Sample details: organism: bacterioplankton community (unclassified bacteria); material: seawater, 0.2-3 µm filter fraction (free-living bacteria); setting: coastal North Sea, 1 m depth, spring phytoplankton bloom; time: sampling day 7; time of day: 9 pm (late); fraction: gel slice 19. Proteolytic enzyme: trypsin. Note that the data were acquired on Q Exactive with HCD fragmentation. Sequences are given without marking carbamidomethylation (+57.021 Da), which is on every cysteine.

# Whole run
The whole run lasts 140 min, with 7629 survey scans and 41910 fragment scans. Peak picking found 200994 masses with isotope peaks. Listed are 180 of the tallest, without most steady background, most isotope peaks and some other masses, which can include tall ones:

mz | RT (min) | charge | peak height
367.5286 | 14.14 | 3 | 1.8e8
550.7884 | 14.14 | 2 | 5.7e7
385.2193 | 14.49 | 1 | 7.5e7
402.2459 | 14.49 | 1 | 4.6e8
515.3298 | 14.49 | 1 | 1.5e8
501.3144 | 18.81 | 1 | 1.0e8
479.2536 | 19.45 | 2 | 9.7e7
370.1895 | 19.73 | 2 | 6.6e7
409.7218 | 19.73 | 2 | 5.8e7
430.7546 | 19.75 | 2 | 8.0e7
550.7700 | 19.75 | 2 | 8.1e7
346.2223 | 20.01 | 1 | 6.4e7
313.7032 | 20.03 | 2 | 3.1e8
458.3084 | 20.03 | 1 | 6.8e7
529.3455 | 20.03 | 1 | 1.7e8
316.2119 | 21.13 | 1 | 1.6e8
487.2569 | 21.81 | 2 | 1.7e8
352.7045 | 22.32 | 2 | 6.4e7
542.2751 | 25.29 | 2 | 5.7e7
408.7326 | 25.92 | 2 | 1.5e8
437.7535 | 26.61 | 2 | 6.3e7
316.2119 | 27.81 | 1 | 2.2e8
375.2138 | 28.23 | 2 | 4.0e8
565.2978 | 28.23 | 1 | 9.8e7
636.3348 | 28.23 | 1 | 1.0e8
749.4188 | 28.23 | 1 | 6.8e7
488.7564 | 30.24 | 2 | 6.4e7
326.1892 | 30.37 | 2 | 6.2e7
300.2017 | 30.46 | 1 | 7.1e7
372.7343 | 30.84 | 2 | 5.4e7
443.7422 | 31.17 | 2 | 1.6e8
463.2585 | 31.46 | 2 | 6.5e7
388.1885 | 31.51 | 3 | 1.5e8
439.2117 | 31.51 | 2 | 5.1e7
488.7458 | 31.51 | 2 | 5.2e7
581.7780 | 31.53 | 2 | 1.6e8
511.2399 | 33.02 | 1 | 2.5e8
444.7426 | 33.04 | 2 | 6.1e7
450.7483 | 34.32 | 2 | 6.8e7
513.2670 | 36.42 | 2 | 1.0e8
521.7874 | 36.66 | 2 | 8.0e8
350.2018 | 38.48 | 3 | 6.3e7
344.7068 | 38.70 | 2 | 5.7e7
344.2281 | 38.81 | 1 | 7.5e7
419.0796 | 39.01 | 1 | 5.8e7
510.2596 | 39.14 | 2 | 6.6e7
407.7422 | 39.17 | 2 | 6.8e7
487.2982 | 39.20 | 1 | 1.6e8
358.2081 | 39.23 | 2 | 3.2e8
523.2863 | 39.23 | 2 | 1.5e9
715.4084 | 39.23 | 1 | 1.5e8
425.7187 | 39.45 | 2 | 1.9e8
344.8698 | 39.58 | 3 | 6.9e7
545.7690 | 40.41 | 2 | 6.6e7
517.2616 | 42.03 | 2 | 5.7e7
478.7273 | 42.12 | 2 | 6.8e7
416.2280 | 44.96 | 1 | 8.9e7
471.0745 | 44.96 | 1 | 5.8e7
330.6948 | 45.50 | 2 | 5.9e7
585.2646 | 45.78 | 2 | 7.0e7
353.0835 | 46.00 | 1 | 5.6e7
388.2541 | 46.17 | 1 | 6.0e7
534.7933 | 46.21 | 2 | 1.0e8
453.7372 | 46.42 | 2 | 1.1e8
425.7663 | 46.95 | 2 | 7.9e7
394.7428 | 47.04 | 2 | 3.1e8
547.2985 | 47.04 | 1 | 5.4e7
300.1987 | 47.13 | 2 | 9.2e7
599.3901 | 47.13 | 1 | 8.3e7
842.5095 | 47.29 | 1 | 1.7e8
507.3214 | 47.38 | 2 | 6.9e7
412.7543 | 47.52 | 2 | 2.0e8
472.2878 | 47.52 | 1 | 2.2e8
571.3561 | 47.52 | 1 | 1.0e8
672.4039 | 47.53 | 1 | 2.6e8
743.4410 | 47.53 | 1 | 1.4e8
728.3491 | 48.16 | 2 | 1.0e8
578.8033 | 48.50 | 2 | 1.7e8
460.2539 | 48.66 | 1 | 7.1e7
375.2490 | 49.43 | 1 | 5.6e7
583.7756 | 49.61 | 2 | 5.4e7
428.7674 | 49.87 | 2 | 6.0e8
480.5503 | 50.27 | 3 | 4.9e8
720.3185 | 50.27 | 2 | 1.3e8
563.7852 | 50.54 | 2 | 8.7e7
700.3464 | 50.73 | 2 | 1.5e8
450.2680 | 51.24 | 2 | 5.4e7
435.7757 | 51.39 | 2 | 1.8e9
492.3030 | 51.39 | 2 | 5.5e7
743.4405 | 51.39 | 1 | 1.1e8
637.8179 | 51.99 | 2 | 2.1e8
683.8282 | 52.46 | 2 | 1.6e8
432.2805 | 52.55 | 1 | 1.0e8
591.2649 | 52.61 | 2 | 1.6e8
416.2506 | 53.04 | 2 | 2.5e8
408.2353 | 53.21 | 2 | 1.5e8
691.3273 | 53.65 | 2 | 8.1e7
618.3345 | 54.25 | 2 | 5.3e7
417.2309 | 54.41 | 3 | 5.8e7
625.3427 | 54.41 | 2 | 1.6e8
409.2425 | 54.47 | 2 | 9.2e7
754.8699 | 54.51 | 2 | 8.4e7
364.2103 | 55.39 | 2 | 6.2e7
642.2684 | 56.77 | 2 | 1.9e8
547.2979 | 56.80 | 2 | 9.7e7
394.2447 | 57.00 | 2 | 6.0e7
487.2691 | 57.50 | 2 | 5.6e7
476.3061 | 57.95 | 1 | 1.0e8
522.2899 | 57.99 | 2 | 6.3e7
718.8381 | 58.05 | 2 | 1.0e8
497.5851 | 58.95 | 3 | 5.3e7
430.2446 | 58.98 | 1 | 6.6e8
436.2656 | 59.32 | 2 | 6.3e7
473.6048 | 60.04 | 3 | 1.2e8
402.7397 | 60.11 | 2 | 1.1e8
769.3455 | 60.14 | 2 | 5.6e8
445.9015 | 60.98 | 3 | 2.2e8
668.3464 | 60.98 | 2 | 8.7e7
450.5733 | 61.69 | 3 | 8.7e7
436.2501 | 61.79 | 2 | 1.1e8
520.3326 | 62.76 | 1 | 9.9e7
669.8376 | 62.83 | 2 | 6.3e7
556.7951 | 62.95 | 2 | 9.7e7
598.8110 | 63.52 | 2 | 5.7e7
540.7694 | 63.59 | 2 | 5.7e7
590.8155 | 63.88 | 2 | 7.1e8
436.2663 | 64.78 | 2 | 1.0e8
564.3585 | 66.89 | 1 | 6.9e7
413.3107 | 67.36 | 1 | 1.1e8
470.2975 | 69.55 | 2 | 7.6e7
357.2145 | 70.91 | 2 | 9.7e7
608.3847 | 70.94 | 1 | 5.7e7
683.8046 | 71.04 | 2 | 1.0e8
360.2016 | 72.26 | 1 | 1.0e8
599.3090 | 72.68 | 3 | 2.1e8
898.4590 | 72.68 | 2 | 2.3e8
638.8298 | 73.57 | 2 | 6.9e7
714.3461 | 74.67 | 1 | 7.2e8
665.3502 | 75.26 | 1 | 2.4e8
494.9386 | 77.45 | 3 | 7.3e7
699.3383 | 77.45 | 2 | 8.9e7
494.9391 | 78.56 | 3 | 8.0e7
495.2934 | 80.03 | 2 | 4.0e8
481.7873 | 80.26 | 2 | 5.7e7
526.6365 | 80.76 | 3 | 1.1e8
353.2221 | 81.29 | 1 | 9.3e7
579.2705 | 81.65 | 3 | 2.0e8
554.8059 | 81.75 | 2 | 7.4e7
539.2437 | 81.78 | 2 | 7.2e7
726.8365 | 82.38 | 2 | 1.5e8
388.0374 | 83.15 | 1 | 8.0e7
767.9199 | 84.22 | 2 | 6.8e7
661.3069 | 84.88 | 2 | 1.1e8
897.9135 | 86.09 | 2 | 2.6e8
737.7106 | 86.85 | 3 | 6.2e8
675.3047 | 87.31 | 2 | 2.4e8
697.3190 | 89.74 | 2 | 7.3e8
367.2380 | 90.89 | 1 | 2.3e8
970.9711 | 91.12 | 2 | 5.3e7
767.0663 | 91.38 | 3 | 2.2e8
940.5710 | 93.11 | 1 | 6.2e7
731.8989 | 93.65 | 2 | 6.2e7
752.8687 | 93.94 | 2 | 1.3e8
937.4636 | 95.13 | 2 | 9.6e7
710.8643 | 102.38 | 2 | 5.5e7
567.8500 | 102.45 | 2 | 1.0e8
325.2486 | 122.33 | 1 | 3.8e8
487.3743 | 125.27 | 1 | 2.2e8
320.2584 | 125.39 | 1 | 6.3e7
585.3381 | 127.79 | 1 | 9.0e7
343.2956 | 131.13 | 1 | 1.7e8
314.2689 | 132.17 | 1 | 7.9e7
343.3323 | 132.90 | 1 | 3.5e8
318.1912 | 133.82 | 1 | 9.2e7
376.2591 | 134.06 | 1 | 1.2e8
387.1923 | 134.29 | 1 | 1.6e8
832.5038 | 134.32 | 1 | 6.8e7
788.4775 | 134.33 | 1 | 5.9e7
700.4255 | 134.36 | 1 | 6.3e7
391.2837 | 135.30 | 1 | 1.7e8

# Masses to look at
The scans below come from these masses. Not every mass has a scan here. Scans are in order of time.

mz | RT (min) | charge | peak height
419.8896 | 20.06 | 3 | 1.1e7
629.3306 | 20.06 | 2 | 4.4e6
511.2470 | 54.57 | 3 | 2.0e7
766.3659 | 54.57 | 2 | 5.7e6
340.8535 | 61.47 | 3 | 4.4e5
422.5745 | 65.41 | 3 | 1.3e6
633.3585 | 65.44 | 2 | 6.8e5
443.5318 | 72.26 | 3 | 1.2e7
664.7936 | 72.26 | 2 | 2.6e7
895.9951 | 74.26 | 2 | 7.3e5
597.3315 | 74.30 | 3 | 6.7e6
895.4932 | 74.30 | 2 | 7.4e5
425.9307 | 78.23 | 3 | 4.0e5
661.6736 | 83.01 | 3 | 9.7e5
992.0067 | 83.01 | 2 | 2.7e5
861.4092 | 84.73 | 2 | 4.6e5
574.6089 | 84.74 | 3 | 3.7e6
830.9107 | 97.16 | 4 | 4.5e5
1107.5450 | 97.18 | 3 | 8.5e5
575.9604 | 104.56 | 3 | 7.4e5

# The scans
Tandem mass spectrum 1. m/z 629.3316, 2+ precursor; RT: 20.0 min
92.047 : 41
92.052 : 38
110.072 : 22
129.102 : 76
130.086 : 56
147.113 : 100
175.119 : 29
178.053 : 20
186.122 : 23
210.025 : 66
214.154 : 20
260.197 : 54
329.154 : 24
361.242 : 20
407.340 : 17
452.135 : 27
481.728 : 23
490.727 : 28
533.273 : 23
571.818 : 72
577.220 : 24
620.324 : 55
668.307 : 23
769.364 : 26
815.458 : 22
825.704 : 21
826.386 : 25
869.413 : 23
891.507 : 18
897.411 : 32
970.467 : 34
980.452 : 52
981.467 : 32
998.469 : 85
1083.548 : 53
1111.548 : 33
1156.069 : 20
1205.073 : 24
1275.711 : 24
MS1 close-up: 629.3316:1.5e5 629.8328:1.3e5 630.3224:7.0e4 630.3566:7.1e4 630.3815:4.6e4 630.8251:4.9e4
Possible peptides: {"DGRNPQTGATIK": "very high, 99%"}
Peak assignments: y_1-H2O = 129.102, y_1-NH3 = 130.086, y_1 = 147.113, y_2 = 260.197, b_3 = 329.154, y_3 = 361.242, b_10-H2O++ = 490.727, y_11++ = 571.818, precursor-H2O++ = 620.324, b_6 = 668.307, b_7 = 769.364, y_8 = 815.458, b_8 = 826.386, b_9 = 897.411, a_10 = 970.467, b_10-H2O = 980.452, b_10 = 998.469, a_11 = 1083.548, b_11 = 1111.548

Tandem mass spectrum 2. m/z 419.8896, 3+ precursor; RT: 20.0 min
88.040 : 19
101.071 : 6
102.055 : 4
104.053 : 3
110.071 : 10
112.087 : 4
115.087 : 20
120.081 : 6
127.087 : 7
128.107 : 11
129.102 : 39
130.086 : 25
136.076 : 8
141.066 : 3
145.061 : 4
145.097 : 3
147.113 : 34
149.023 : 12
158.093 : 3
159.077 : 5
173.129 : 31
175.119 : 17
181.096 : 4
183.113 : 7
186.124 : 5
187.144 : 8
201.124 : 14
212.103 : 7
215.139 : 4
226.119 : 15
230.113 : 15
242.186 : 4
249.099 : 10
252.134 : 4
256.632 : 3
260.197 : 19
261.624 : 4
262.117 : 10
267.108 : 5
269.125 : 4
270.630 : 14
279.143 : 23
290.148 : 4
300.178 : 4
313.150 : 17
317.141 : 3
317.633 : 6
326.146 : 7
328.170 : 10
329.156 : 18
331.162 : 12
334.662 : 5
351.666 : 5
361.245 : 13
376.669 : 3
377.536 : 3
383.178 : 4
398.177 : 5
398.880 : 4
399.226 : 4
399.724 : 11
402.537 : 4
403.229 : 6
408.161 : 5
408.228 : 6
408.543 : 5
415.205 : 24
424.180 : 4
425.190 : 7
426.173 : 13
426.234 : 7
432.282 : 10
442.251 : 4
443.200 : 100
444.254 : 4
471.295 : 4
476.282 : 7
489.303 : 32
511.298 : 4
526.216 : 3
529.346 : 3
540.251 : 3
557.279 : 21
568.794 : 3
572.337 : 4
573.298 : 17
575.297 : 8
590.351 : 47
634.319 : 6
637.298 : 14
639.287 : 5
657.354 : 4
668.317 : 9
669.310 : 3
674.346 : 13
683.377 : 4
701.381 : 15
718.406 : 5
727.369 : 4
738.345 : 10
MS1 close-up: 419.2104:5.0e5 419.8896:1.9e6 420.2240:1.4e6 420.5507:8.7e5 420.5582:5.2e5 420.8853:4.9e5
Same neutral mass as scan 1, in a different charge state and at about the same time. The peaks in common include that scan's b_3, b_6, y_1, y_2 and y_3.
Possible peptides: {"DGRNPQTGATIK": "very high, 99%"}
Peak assignments: a_1 = 88.040, Q immonium = 101.071, R-NH3 immonium = 112.087, y_1-H2O = 129.102, y_1-NH3 = 130.086, int. TG-H2O = 141.066, a_2 = 145.061, y_1 = 147.113, int. TG = 159.077, int. TI-CO = 187.144, int. NP = 212.103, int. TI = 215.139, int. PQ = 226.119, int. QT = 230.113, y_2-H2O = 242.186, y_2 = 260.197, b_5-H2O++ = 261.624, b_5-NH3++ = 262.117, b_5++ = 270.630, b_6-NH3++ = 326.146, int. GRN = 328.170, b_3 = 329.156, int. TGAT = 331.162, b_6++ = 334.662, y_3 = 361.245, b_7-NH3++ = 376.669, y_8-H2O++ = 399.226, y_8-NH3++ = 399.724, a_4 = 415.205, b_4-H2O = 425.190, b_4-NH3 = 426.173, y_4 = 432.282, b_4 = 443.200, y_5-H2O = 471.295, y_5 = 489.303, b_5 = 540.251, y_6-H2O = 572.337, y_6 = 590.351, b_6 = 668.317, y_7-NH3 = 701.381, y_7 = 718.406

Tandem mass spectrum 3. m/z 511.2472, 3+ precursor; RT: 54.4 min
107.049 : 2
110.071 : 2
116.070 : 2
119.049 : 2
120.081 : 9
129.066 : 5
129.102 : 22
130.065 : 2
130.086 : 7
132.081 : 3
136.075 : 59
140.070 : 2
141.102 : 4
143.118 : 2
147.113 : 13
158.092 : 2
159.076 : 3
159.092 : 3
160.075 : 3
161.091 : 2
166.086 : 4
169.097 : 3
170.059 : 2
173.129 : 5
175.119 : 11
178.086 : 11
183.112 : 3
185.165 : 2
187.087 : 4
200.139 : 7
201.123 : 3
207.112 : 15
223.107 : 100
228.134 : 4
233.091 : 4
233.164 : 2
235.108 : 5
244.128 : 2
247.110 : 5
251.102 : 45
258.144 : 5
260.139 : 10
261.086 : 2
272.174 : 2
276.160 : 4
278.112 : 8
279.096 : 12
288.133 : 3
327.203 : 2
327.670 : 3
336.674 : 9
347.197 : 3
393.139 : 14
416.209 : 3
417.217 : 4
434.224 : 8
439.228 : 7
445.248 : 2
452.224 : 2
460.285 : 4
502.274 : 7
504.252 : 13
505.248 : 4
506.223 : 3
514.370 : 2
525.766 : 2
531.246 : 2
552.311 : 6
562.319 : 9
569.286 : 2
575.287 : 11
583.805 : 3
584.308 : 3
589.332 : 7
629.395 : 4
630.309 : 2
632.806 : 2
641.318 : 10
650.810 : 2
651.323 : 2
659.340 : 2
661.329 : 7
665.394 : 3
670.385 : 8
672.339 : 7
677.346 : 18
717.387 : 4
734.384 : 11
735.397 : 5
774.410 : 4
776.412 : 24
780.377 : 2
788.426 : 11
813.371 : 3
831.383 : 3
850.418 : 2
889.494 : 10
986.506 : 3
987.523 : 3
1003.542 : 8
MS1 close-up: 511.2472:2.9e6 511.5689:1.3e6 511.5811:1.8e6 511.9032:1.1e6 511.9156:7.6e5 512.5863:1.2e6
Possible peptides: {"SYDYNLVDKSAEK": "very high, 99%"}
Peak assignments: y_1-H2O = 129.102, y_1-NH3 = 130.086, Y immonium = 136.075, y_1 = 147.113, int. SA = 159.076, int. NL-CO = 200.139, a_2 = 223.107, int. NL = 228.134, b_2-H2O = 233.091, int. DK = 244.128, b_2 = 251.102, y_2-H2O = 258.144, int. YN = 278.112, int. YD = 279.096, int. NLV = 327.203, int. DYN = 393.139, y_4-H2O = 416.209, y_4 = 434.224, y_8++ = 445.248, y_9++ = 502.274, precursor-H2O+++ = 505.248, int. DYNL = 506.223, y_5 = 562.319, y_10-NH3++ = 575.287, y_10++ = 583.805, y_10++ isotope = 584.308, y_11-NH3++ = 632.806, y_11++ = 641.318, y_6-H2O = 659.340, y_6 = 677.346, y_7 = 776.412, y_8 = 889.494, y_9-NH3 = 986.506, y_9 = 1003.542

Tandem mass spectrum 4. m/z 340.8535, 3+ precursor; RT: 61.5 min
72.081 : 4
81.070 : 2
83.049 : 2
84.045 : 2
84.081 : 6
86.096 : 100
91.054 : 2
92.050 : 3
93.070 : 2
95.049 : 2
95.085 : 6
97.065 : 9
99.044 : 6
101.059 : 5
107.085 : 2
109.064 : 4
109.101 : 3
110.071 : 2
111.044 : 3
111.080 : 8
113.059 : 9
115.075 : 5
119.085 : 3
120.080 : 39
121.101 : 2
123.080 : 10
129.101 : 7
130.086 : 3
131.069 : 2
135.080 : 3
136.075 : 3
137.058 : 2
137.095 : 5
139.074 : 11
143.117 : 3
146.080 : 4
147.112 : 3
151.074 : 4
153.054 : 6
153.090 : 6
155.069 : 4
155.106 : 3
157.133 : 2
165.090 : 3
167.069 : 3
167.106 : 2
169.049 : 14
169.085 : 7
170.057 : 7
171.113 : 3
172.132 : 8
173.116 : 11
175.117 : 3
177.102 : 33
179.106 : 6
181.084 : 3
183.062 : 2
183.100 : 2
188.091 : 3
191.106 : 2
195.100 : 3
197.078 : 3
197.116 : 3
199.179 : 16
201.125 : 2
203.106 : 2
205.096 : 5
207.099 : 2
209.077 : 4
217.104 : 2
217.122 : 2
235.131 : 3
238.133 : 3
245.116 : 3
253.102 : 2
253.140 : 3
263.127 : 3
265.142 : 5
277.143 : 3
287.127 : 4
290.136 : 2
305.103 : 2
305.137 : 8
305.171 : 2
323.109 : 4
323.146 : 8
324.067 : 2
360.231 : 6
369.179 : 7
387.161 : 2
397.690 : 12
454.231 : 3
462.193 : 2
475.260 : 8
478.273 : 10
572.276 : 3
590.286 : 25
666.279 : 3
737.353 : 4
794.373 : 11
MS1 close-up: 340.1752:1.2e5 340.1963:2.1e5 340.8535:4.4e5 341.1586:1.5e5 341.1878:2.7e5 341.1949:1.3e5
Possible peptides: {"LLGFDDRGK": "very high, 99%"}
Peak assignments: K-NH3 immonium = 84.081, L/I immonium = 86.096, F immonium = 120.080, y_1-H2O = 129.101, y_1-NH3 = 130.086, y_1 = 147.112, a_2 = 199.179, y_4++ = 238.133, y_3 = 360.231, y_6++ = 369.179, int. DDR = 387.161, y_7++ = 397.690, y_8++ = 454.231, y_4 = 475.260, y_5-H2O = 572.276, y_5 = 590.286, y_6 = 737.353, y_7 = 794.373

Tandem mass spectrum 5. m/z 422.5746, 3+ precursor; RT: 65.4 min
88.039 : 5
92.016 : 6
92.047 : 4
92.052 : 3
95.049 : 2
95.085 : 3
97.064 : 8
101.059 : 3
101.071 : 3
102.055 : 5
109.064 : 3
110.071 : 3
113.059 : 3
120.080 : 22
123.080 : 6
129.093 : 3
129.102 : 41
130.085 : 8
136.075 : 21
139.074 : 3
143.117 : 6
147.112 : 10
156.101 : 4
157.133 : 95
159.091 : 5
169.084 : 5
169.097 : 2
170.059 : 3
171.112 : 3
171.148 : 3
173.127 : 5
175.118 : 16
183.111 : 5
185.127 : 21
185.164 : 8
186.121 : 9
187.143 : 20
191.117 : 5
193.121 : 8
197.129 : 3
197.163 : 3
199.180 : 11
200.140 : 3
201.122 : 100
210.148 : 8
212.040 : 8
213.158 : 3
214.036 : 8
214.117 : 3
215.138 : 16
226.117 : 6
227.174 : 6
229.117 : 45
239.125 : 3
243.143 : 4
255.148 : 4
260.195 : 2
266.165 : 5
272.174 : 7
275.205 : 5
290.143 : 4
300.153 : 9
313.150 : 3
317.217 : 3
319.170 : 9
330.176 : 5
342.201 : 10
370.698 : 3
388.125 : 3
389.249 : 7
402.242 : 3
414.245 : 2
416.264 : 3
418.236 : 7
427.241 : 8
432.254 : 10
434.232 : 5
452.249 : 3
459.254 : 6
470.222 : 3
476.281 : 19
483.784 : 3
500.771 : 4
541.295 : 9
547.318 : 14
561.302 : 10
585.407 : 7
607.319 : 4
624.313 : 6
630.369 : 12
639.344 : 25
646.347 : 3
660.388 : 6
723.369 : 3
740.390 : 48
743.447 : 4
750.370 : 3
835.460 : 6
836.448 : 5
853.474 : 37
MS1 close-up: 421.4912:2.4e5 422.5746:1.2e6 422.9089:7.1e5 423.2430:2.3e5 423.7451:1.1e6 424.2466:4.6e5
Possible peptides: {"ALDILTYSNKK": "very high, 99%"}
Peak assignments: D immonium = 88.039, y_1-H2O = 129.102, y_1-NH3 = 130.085, Y immonium = 136.075, y_1 = 147.112, a_2 = 157.133, b_2 = 185.127, y_2 = 275.205, b_3 = 300.153, int. SNK = 330.176, int. LDI = 342.201, y_6++ = 370.698, y_3 = 389.249, y_7-H2O++ = 418.236, y_7++ = 427.241, y_4-NH3 = 459.254, y_4 = 476.281, y_8++ = 483.784, y_9++ = 541.295, y_5 = 639.344, y_6-NH3 = 723.369, y_6 = 740.390, y_7-H2O = 835.460, y_7-NH3 = 836.448, y_7 = 853.474

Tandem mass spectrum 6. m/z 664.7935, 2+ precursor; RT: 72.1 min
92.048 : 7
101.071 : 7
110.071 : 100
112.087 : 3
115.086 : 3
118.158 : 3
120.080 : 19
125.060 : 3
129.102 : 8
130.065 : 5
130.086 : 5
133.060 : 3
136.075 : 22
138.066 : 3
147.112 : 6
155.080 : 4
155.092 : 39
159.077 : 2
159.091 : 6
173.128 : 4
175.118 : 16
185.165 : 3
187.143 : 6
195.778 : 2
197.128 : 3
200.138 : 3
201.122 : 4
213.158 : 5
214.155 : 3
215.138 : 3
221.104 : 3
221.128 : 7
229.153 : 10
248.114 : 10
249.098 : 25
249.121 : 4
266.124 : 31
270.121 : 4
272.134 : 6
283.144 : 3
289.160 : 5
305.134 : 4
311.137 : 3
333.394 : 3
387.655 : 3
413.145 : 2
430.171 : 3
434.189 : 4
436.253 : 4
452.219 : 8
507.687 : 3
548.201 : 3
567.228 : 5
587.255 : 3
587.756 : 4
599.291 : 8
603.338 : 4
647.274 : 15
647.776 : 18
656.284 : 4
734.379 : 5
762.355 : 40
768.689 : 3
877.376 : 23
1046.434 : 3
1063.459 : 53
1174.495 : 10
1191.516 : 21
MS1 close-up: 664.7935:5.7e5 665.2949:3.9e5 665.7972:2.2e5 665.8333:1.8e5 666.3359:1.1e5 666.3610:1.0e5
Possible peptides: {"HQWDYFYNR": "very high, 99%"}
Peak assignments: Q immonium = 101.071, H immonium = 110.071, R-NH3 immonium = 112.087, F immonium = 120.080, Y immonium = 136.075, W immonium = 159.091, y_1 = 175.118, b_2-H2O = 248.114, b_2-NH3 = 249.098, b_2 = 266.124, y_2-NH3 = 272.134, int. YF-CO = 283.144, y_2 = 289.160, int. YF = 311.137, int. QWD = 430.171, b_3-H2O = 434.189, y_3 = 452.219, b_4 = 567.228, y_8-H2O++ = 587.255, y_8-H2O++ isotope = 587.756, y_4 = 599.291, precursor-NH3++ = 656.284, y_5 = 762.355, y_7-NH3 = 1046.434, y_7 = 1063.459, y_8-NH3 = 1174.495, y_8 = 1191.516

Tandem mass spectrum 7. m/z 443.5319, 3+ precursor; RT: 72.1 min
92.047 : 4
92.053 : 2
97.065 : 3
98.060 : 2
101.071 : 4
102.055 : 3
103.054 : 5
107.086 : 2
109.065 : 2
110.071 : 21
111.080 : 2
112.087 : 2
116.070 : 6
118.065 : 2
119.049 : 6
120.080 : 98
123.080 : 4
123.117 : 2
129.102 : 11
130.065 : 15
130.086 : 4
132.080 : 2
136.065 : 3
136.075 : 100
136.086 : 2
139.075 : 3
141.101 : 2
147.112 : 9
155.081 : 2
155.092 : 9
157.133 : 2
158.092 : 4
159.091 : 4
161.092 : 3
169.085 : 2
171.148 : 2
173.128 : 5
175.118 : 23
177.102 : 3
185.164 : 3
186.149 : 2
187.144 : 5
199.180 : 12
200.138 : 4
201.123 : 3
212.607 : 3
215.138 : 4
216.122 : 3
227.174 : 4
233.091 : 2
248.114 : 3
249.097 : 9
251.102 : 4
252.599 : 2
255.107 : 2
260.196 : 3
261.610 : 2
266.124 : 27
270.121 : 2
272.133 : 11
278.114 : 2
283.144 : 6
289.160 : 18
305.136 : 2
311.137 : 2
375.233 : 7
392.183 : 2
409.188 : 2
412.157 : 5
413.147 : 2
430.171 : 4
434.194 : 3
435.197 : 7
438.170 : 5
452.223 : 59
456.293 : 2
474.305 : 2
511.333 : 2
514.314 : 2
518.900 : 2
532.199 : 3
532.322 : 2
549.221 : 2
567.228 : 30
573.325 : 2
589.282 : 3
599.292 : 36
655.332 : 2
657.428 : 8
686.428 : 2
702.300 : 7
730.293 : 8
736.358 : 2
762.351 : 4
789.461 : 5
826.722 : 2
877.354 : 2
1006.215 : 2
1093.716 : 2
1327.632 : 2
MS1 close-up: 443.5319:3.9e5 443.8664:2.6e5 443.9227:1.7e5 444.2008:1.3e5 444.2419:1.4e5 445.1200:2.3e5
The same neutral mass as scan 6, in a different charge state and at about the same time. Recurring here: that scan's b_2, b_4, y_1, y_2, y_3, y_4 and y_5.
Possible peptides: {"HQWDYFYNR": "very high, 99%"}
Peak assignments: Q immonium = 101.071, H immonium = 110.071, R-NH3 immonium = 112.087, F immonium = 120.080, Y immonium = 136.075, y_1-NH3 = 158.092, W immonium = 159.091, y_1 = 175.118, b_2-H2O = 248.114, b_2-NH3 = 249.097, b_2 = 266.124, y_2-NH3 = 272.133, int. YN = 278.114, int. YF-CO = 283.144, y_2 = 289.160, int. YF = 311.137, int. QWD = 430.171, b_3-H2O = 434.194, y_3-NH3 = 435.197, y_3 = 452.223, b_4-H2O = 549.221, b_4 = 567.228, y_4 = 599.292, a_5 = 702.300, b_5 = 730.293, y_5 = 762.351, b_6 = 877.354

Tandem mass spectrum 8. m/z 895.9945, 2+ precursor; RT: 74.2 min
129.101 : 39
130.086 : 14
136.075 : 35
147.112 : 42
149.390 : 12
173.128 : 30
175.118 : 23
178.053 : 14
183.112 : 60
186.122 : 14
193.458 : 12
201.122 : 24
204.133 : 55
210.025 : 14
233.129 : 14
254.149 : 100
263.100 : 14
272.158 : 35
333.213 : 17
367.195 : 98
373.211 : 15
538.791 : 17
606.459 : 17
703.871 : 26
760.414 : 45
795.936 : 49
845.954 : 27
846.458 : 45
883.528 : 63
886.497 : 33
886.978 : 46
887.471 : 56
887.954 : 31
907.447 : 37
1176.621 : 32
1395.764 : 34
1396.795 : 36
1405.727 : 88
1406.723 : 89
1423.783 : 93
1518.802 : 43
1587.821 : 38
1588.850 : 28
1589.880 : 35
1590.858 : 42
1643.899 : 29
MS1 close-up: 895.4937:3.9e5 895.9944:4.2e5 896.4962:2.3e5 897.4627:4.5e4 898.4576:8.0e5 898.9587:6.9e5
Possible peptides: {"VTALGTALRPLNSEYGK via the M+1 peak": "very high, 99%"}
Peak assignments: y_1-H2O = 129.101, y_1-NH3 = 130.086, Y immonium = 136.075, y_1 = 147.112, a_2 = 173.128, b_2-H2O = 183.112, y_2-H2O = 186.122, b_2 = 201.122, y_2 = 204.133, b_3-H2O = 254.149, b_3 = 272.158, y_3 = 367.195, y_16++ = 845.954, y_16++ isotope = 846.458, b_9 = 883.528, precursor-NH3++ = 886.978, y_8 = 907.447, y_10 = 1176.621, y_13 = 1405.727, y_13 isotope = 1406.723, b_14 = 1423.783, y_14 = 1518.802

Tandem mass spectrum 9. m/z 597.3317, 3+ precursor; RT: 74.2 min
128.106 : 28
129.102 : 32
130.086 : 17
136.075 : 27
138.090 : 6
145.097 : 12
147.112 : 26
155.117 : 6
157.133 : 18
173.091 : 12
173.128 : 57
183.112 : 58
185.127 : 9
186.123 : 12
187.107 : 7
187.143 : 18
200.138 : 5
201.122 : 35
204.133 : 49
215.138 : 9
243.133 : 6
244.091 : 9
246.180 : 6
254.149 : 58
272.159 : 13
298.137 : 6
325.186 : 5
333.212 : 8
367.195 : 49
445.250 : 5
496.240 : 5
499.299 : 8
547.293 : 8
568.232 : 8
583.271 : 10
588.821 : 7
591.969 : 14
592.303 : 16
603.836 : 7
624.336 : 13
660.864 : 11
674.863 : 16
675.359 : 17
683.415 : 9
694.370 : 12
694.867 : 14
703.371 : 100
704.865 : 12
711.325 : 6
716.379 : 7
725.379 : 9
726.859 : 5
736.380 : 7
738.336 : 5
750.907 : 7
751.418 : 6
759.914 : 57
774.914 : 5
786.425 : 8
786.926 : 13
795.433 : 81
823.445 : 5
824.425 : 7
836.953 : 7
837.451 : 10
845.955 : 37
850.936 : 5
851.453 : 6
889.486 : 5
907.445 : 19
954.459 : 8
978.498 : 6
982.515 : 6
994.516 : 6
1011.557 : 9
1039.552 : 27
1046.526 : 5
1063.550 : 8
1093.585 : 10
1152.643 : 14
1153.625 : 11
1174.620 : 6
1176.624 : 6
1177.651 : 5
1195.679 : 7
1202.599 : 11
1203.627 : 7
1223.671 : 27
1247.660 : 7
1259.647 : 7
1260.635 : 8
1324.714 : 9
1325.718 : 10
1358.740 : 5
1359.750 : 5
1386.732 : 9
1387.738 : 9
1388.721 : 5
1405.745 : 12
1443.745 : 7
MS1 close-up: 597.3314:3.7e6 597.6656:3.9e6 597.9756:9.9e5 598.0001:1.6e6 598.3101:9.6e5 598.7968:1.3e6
Possible peptides: {"VTALGTALRPLNSEYGK": "very high, 99%"}
Peak assignments: y_1-H2O = 129.102, y_1-NH3 = 130.086, Y immonium = 136.075, int. TA-CO = 145.097, y_1 = 147.112, int. AL-CO = 157.133, int. TA = 173.091, a_2 = 173.128, b_2-H2O = 183.112, int. AL = 185.127, y_2-H2O = 186.123, y_2-NH3 = 187.107, b_2 = 201.122, y_2 = 204.133, b_3-H2O = 254.149, b_3 = 272.159, int. PLN = 325.186, y_3 = 367.195, y_4 = 496.240, y_5 = 583.271, y_10++ = 588.821, y_11++ = 624.336, y_12++ = 674.863, y_12++ isotope = 675.359, y_13-H2O++ = 694.370, y_13-NH3++ = 694.867, y_13++ = 703.371, y_14-H2O++ = 750.907, y_14++ = 759.914, y_15-H2O++ = 786.425, y_15-NH3++ = 786.926, y_15++ = 795.433, y_16-H2O++ = 836.953, y_16-NH3++ = 837.451, y_16++ = 845.955, y_8 = 907.445, y_9-NH3 = 1046.526, y_9 = 1063.550, y_10 = 1176.624, y_11 = 1247.660, y_13-H2O = 1387.738, y_13-NH3 = 1388.721, y_13 = 1405.745

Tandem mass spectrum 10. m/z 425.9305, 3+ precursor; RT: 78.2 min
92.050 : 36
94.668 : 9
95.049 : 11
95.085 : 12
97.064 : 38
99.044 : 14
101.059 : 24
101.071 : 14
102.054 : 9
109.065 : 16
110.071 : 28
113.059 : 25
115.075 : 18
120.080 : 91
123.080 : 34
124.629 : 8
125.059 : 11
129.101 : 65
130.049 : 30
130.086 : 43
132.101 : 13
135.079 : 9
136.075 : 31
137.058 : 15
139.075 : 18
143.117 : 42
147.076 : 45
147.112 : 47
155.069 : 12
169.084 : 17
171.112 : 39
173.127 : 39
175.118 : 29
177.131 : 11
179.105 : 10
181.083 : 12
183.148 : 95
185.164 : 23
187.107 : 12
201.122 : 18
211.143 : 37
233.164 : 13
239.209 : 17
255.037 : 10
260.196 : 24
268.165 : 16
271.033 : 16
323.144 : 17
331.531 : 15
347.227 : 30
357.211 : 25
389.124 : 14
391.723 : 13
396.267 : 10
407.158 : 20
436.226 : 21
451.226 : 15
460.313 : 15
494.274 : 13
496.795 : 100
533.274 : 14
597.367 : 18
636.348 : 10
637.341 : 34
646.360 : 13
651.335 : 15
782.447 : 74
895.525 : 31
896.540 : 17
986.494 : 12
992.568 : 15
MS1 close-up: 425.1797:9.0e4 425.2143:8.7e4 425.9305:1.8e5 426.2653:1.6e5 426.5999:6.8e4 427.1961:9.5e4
Possible peptides: {"LGLPIGQHISLK": "very high, 99%"}
Peak assignments: Q immonium = 101.071, H immonium = 110.071, y_1-H2O = 129.101, y_1-NH3 = 130.086, a_2 = 143.117, y_1 = 147.112, b_2 = 171.112, y_2 = 260.196, int. GLP = 268.165, int. GQH = 323.144, y_9+++ = 331.531, y_3 = 347.227, y_7++ = 391.723, int. IGQH = 436.226, y_4 = 460.313, y_9++ = 496.795, y_5 = 597.367, int. PIGQHI = 646.360, y_7 = 782.447, y_8 = 895.525, y_9 = 992.568

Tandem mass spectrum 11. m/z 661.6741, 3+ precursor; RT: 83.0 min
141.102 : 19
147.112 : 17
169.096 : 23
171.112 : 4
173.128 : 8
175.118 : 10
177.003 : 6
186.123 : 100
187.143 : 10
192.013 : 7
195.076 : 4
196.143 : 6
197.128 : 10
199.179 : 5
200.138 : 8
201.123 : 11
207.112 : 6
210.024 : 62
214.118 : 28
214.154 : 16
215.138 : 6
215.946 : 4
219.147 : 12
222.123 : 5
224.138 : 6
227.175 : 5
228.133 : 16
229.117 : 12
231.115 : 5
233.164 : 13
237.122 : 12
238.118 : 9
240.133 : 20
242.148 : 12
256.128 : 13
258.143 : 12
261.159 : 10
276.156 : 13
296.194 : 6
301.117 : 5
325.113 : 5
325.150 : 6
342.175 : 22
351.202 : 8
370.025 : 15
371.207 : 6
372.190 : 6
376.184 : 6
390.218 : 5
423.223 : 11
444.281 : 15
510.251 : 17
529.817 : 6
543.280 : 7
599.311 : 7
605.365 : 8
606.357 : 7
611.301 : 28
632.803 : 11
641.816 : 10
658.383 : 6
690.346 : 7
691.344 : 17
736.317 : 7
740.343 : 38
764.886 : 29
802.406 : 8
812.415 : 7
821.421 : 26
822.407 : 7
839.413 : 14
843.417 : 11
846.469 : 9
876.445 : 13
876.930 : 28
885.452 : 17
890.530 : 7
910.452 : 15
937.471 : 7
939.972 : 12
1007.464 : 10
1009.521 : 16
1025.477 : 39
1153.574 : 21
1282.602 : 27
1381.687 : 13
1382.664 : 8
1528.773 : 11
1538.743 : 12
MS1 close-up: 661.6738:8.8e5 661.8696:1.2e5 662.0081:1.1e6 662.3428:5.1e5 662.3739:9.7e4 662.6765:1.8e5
Possible peptides: {"NVQIFVEKDAVETSFEK": "very high, 99%"}
Peak assignments: y_1 = 147.112, int. AV = 171.112, a_2 = 186.123, int. VQ-CO = 200.138, int. VE-CO = 201.123, b_2 = 214.118, int. QI-CO = 214.154, int. VQ = 228.133, int. VE = 229.117, int. IF-CO = 233.164, int. QI = 242.148, y_2-H2O = 258.143, int. IF = 261.159, y_2 = 276.156, b_3-NH3 = 325.150, b_3 = 342.175, int. FVE = 376.184, y_3 = 423.223, y_4 = 510.251, y_5 = 611.301, y_11-H2O++ = 632.803, y_11++ = 641.816, y_12++ = 691.344, y_6 = 740.343, y_13++ = 764.886, b_7-H2O = 812.415, y_14++ = 821.421, y_7 = 839.413, y_15-H2O++ = 876.445, y_15-NH3++ = 876.930, y_15++ = 885.452, y_8 = 910.452, y_9-H2O = 1007.464, y_9 = 1025.477, y_10 = 1153.574, y_11 = 1282.602, y_12 = 1381.687, y_13 = 1528.773

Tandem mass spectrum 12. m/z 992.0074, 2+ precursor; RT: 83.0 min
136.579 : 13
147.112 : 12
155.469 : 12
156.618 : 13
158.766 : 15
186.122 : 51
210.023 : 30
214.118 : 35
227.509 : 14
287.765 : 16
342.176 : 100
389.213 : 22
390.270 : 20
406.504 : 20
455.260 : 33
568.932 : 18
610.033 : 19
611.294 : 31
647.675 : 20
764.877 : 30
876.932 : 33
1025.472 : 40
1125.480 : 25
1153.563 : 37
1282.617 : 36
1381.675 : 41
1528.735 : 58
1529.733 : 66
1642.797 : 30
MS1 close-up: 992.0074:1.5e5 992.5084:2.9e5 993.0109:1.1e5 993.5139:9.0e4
Same neutral mass as scan 11, at another charge and at about the same time. Recurring here: scan 11's b_3, y_1, y_5, y_9, y_10, y_11, y_12 and y_13++.
Possible peptides: {"NVQIFVEKDAVETSFEK": "very high, 99%"}
Peak assignments: y_1 = 147.112, a_2 = 186.122, b_2 = 214.118, b_3 = 342.176, int. QIF = 389.213, b_4 = 455.260, y_5 = 611.294, y_13++ = 764.877, y_15-NH3++ = 876.932, y_9 = 1025.472, y_10 = 1153.563, y_11 = 1282.617, y_12 = 1381.675, y_13 = 1528.735, y_13 isotope = 1529.733

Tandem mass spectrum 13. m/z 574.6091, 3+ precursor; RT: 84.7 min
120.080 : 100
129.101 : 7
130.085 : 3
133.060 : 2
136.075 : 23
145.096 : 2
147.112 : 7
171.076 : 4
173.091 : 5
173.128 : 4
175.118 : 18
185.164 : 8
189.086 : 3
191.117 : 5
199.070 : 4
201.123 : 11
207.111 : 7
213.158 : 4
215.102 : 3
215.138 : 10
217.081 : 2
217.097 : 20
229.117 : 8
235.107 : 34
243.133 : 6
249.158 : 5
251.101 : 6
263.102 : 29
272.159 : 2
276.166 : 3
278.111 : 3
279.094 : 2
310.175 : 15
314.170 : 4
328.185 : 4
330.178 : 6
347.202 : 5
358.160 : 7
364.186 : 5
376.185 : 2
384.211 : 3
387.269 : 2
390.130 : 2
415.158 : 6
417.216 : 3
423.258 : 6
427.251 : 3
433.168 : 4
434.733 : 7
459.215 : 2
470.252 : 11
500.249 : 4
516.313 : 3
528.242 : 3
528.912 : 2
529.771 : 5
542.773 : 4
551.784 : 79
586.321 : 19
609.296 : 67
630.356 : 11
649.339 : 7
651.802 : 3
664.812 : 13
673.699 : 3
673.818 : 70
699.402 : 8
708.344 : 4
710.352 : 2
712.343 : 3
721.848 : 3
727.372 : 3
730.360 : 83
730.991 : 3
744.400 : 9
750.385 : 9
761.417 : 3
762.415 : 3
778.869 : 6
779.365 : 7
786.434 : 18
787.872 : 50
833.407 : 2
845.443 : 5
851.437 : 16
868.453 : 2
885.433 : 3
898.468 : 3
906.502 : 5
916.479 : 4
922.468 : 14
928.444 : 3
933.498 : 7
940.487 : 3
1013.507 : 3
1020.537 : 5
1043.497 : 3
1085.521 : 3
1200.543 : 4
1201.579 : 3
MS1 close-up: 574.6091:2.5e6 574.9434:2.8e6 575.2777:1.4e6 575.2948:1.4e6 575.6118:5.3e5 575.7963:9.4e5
Possible peptides: {"FDLEDYATTYRATR": "very high, 99%"}
Peak assignments: F immonium = 120.080, Y immonium = 136.075, int. AT-CO = 145.096, int. AT = 173.091, y_1 = 175.118, int. DL-CO = 201.123, int. LE-CO = 215.138, int. DL = 229.117, a_2 = 235.107, int. LE = 243.133, int. DY-CO = 251.101, b_2 = 263.102, y_2 = 276.166, int. DY = 279.094, y_3-NH3 = 330.178, y_3 = 347.202, int. DLE = 358.160, b_3 = 376.185, y_6++ = 384.211, y_7++ = 434.733, y_8++ = 470.252, y_9-H2O++ = 542.773, y_9++ = 551.784, y_10++ = 609.296, y_5-NH3 = 649.339, y_11-H2O++ = 664.812, y_11++ = 673.818, y_12-NH3++ = 721.848, y_12++ = 730.360, y_6-NH3 = 750.385, y_13-H2O++ = 778.869, y_13-NH3++ = 779.365, y_13++ = 787.872, y_7-NH3 = 851.437, y_7 = 868.453, y_8-NH3 = 922.468

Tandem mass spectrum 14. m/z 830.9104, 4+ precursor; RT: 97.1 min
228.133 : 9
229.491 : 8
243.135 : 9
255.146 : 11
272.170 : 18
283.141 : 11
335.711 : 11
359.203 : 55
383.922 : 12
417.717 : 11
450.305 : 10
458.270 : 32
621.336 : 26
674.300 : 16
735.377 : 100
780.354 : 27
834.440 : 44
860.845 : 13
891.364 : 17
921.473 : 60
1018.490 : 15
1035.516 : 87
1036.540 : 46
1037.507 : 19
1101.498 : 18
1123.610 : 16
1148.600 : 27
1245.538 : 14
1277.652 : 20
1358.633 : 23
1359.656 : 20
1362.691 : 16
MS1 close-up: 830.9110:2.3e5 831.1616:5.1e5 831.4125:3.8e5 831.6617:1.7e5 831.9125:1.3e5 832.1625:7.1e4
Possible peptides: {"AAEYM(ox)THAPLGSLNSVGGVATEINSVNYVSPR": "high, 90%"}
Peak assignments: int. LN = 228.133, int. EI = 243.135, y_2-NH3 = 255.146, y_2 = 272.170, y_3 = 359.203, y_4 = 458.270, y_5 = 621.336, y_6 = 735.377, b_15++ = 780.354, y_7 = 834.440, b_8 = 891.364, y_8 = 921.473, y_9-NH3 = 1018.490, y_9 = 1035.516, b_10-CH4SO = 1037.507, b_10 = 1101.498, y_10 = 1148.600, b_12 = 1245.538, y_11 = 1277.652, b_13 = 1358.633

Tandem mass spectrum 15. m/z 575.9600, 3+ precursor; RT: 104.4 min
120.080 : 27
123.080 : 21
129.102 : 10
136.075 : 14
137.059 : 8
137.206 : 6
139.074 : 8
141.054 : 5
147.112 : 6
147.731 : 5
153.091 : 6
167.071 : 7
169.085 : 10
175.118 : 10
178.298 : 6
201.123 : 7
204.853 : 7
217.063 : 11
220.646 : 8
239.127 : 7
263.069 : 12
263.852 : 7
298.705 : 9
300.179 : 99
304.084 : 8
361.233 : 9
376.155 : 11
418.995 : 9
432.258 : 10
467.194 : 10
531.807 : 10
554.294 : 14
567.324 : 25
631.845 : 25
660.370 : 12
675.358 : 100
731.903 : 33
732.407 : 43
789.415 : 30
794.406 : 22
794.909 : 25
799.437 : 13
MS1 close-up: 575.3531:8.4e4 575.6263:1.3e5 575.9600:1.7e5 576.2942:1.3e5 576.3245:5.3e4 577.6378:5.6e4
Possible peptides: {"M(ox)DLSEAVFREVGLSR via the M+1 peak": "very high, 99%"}
Peak assignments: F immonium = 120.080, y_1 = 175.118, int. LS = 201.123, b_2 = 263.069, b_3 = 376.155, y_4 = 432.258, y_9++ = 531.807, precursor-CH4SO+++ = 554.294, y_10++ = 567.324, y_11++ = 631.845, y_6 = 660.370, y_12++ = 675.358, y_13++ = 731.903, y_13++ isotope = 732.407, y_14++ = 789.415, y_7-NH3 = 799.437

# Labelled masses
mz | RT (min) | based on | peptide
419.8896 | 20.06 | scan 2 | DGRNPQTGATIK
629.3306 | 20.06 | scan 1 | DGRNPQTGATIK
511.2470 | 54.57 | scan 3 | SYDYNLVDKSAEK
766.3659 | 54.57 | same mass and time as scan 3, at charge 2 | SYDYNLVDKSAEK
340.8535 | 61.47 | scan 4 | LLGFDDRGK
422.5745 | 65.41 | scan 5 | ALDILTYSNKK
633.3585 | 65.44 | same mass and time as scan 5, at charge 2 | ALDILTYSNKK
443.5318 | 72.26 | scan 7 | HQWDYFYNR
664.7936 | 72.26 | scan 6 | HQWDYFYNR
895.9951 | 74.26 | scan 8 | VTALGTALRPLNSEYGK via the M+1 peak
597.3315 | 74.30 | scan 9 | VTALGTALRPLNSEYGK
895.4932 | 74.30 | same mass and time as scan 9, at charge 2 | VTALGTALRPLNSEYGK
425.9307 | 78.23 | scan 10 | LGLPIGQHISLK
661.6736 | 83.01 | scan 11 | NVQIFVEKDAVETSFEK
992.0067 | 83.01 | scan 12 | NVQIFVEKDAVETSFEK
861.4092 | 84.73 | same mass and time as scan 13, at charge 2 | FDLEDYATTYRATR
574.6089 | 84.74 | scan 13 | FDLEDYATTYRATR
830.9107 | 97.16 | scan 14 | AAEYM(ox)THAPLGSLNSVGGVATEINSVNYVSPR
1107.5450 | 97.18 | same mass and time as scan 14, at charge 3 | AAEYM(ox)THAPLGSLNSVGGVATEINSVNYVSPR
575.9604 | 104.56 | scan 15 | M(ox)DLSEAVFREVGLSR via the M+1 peak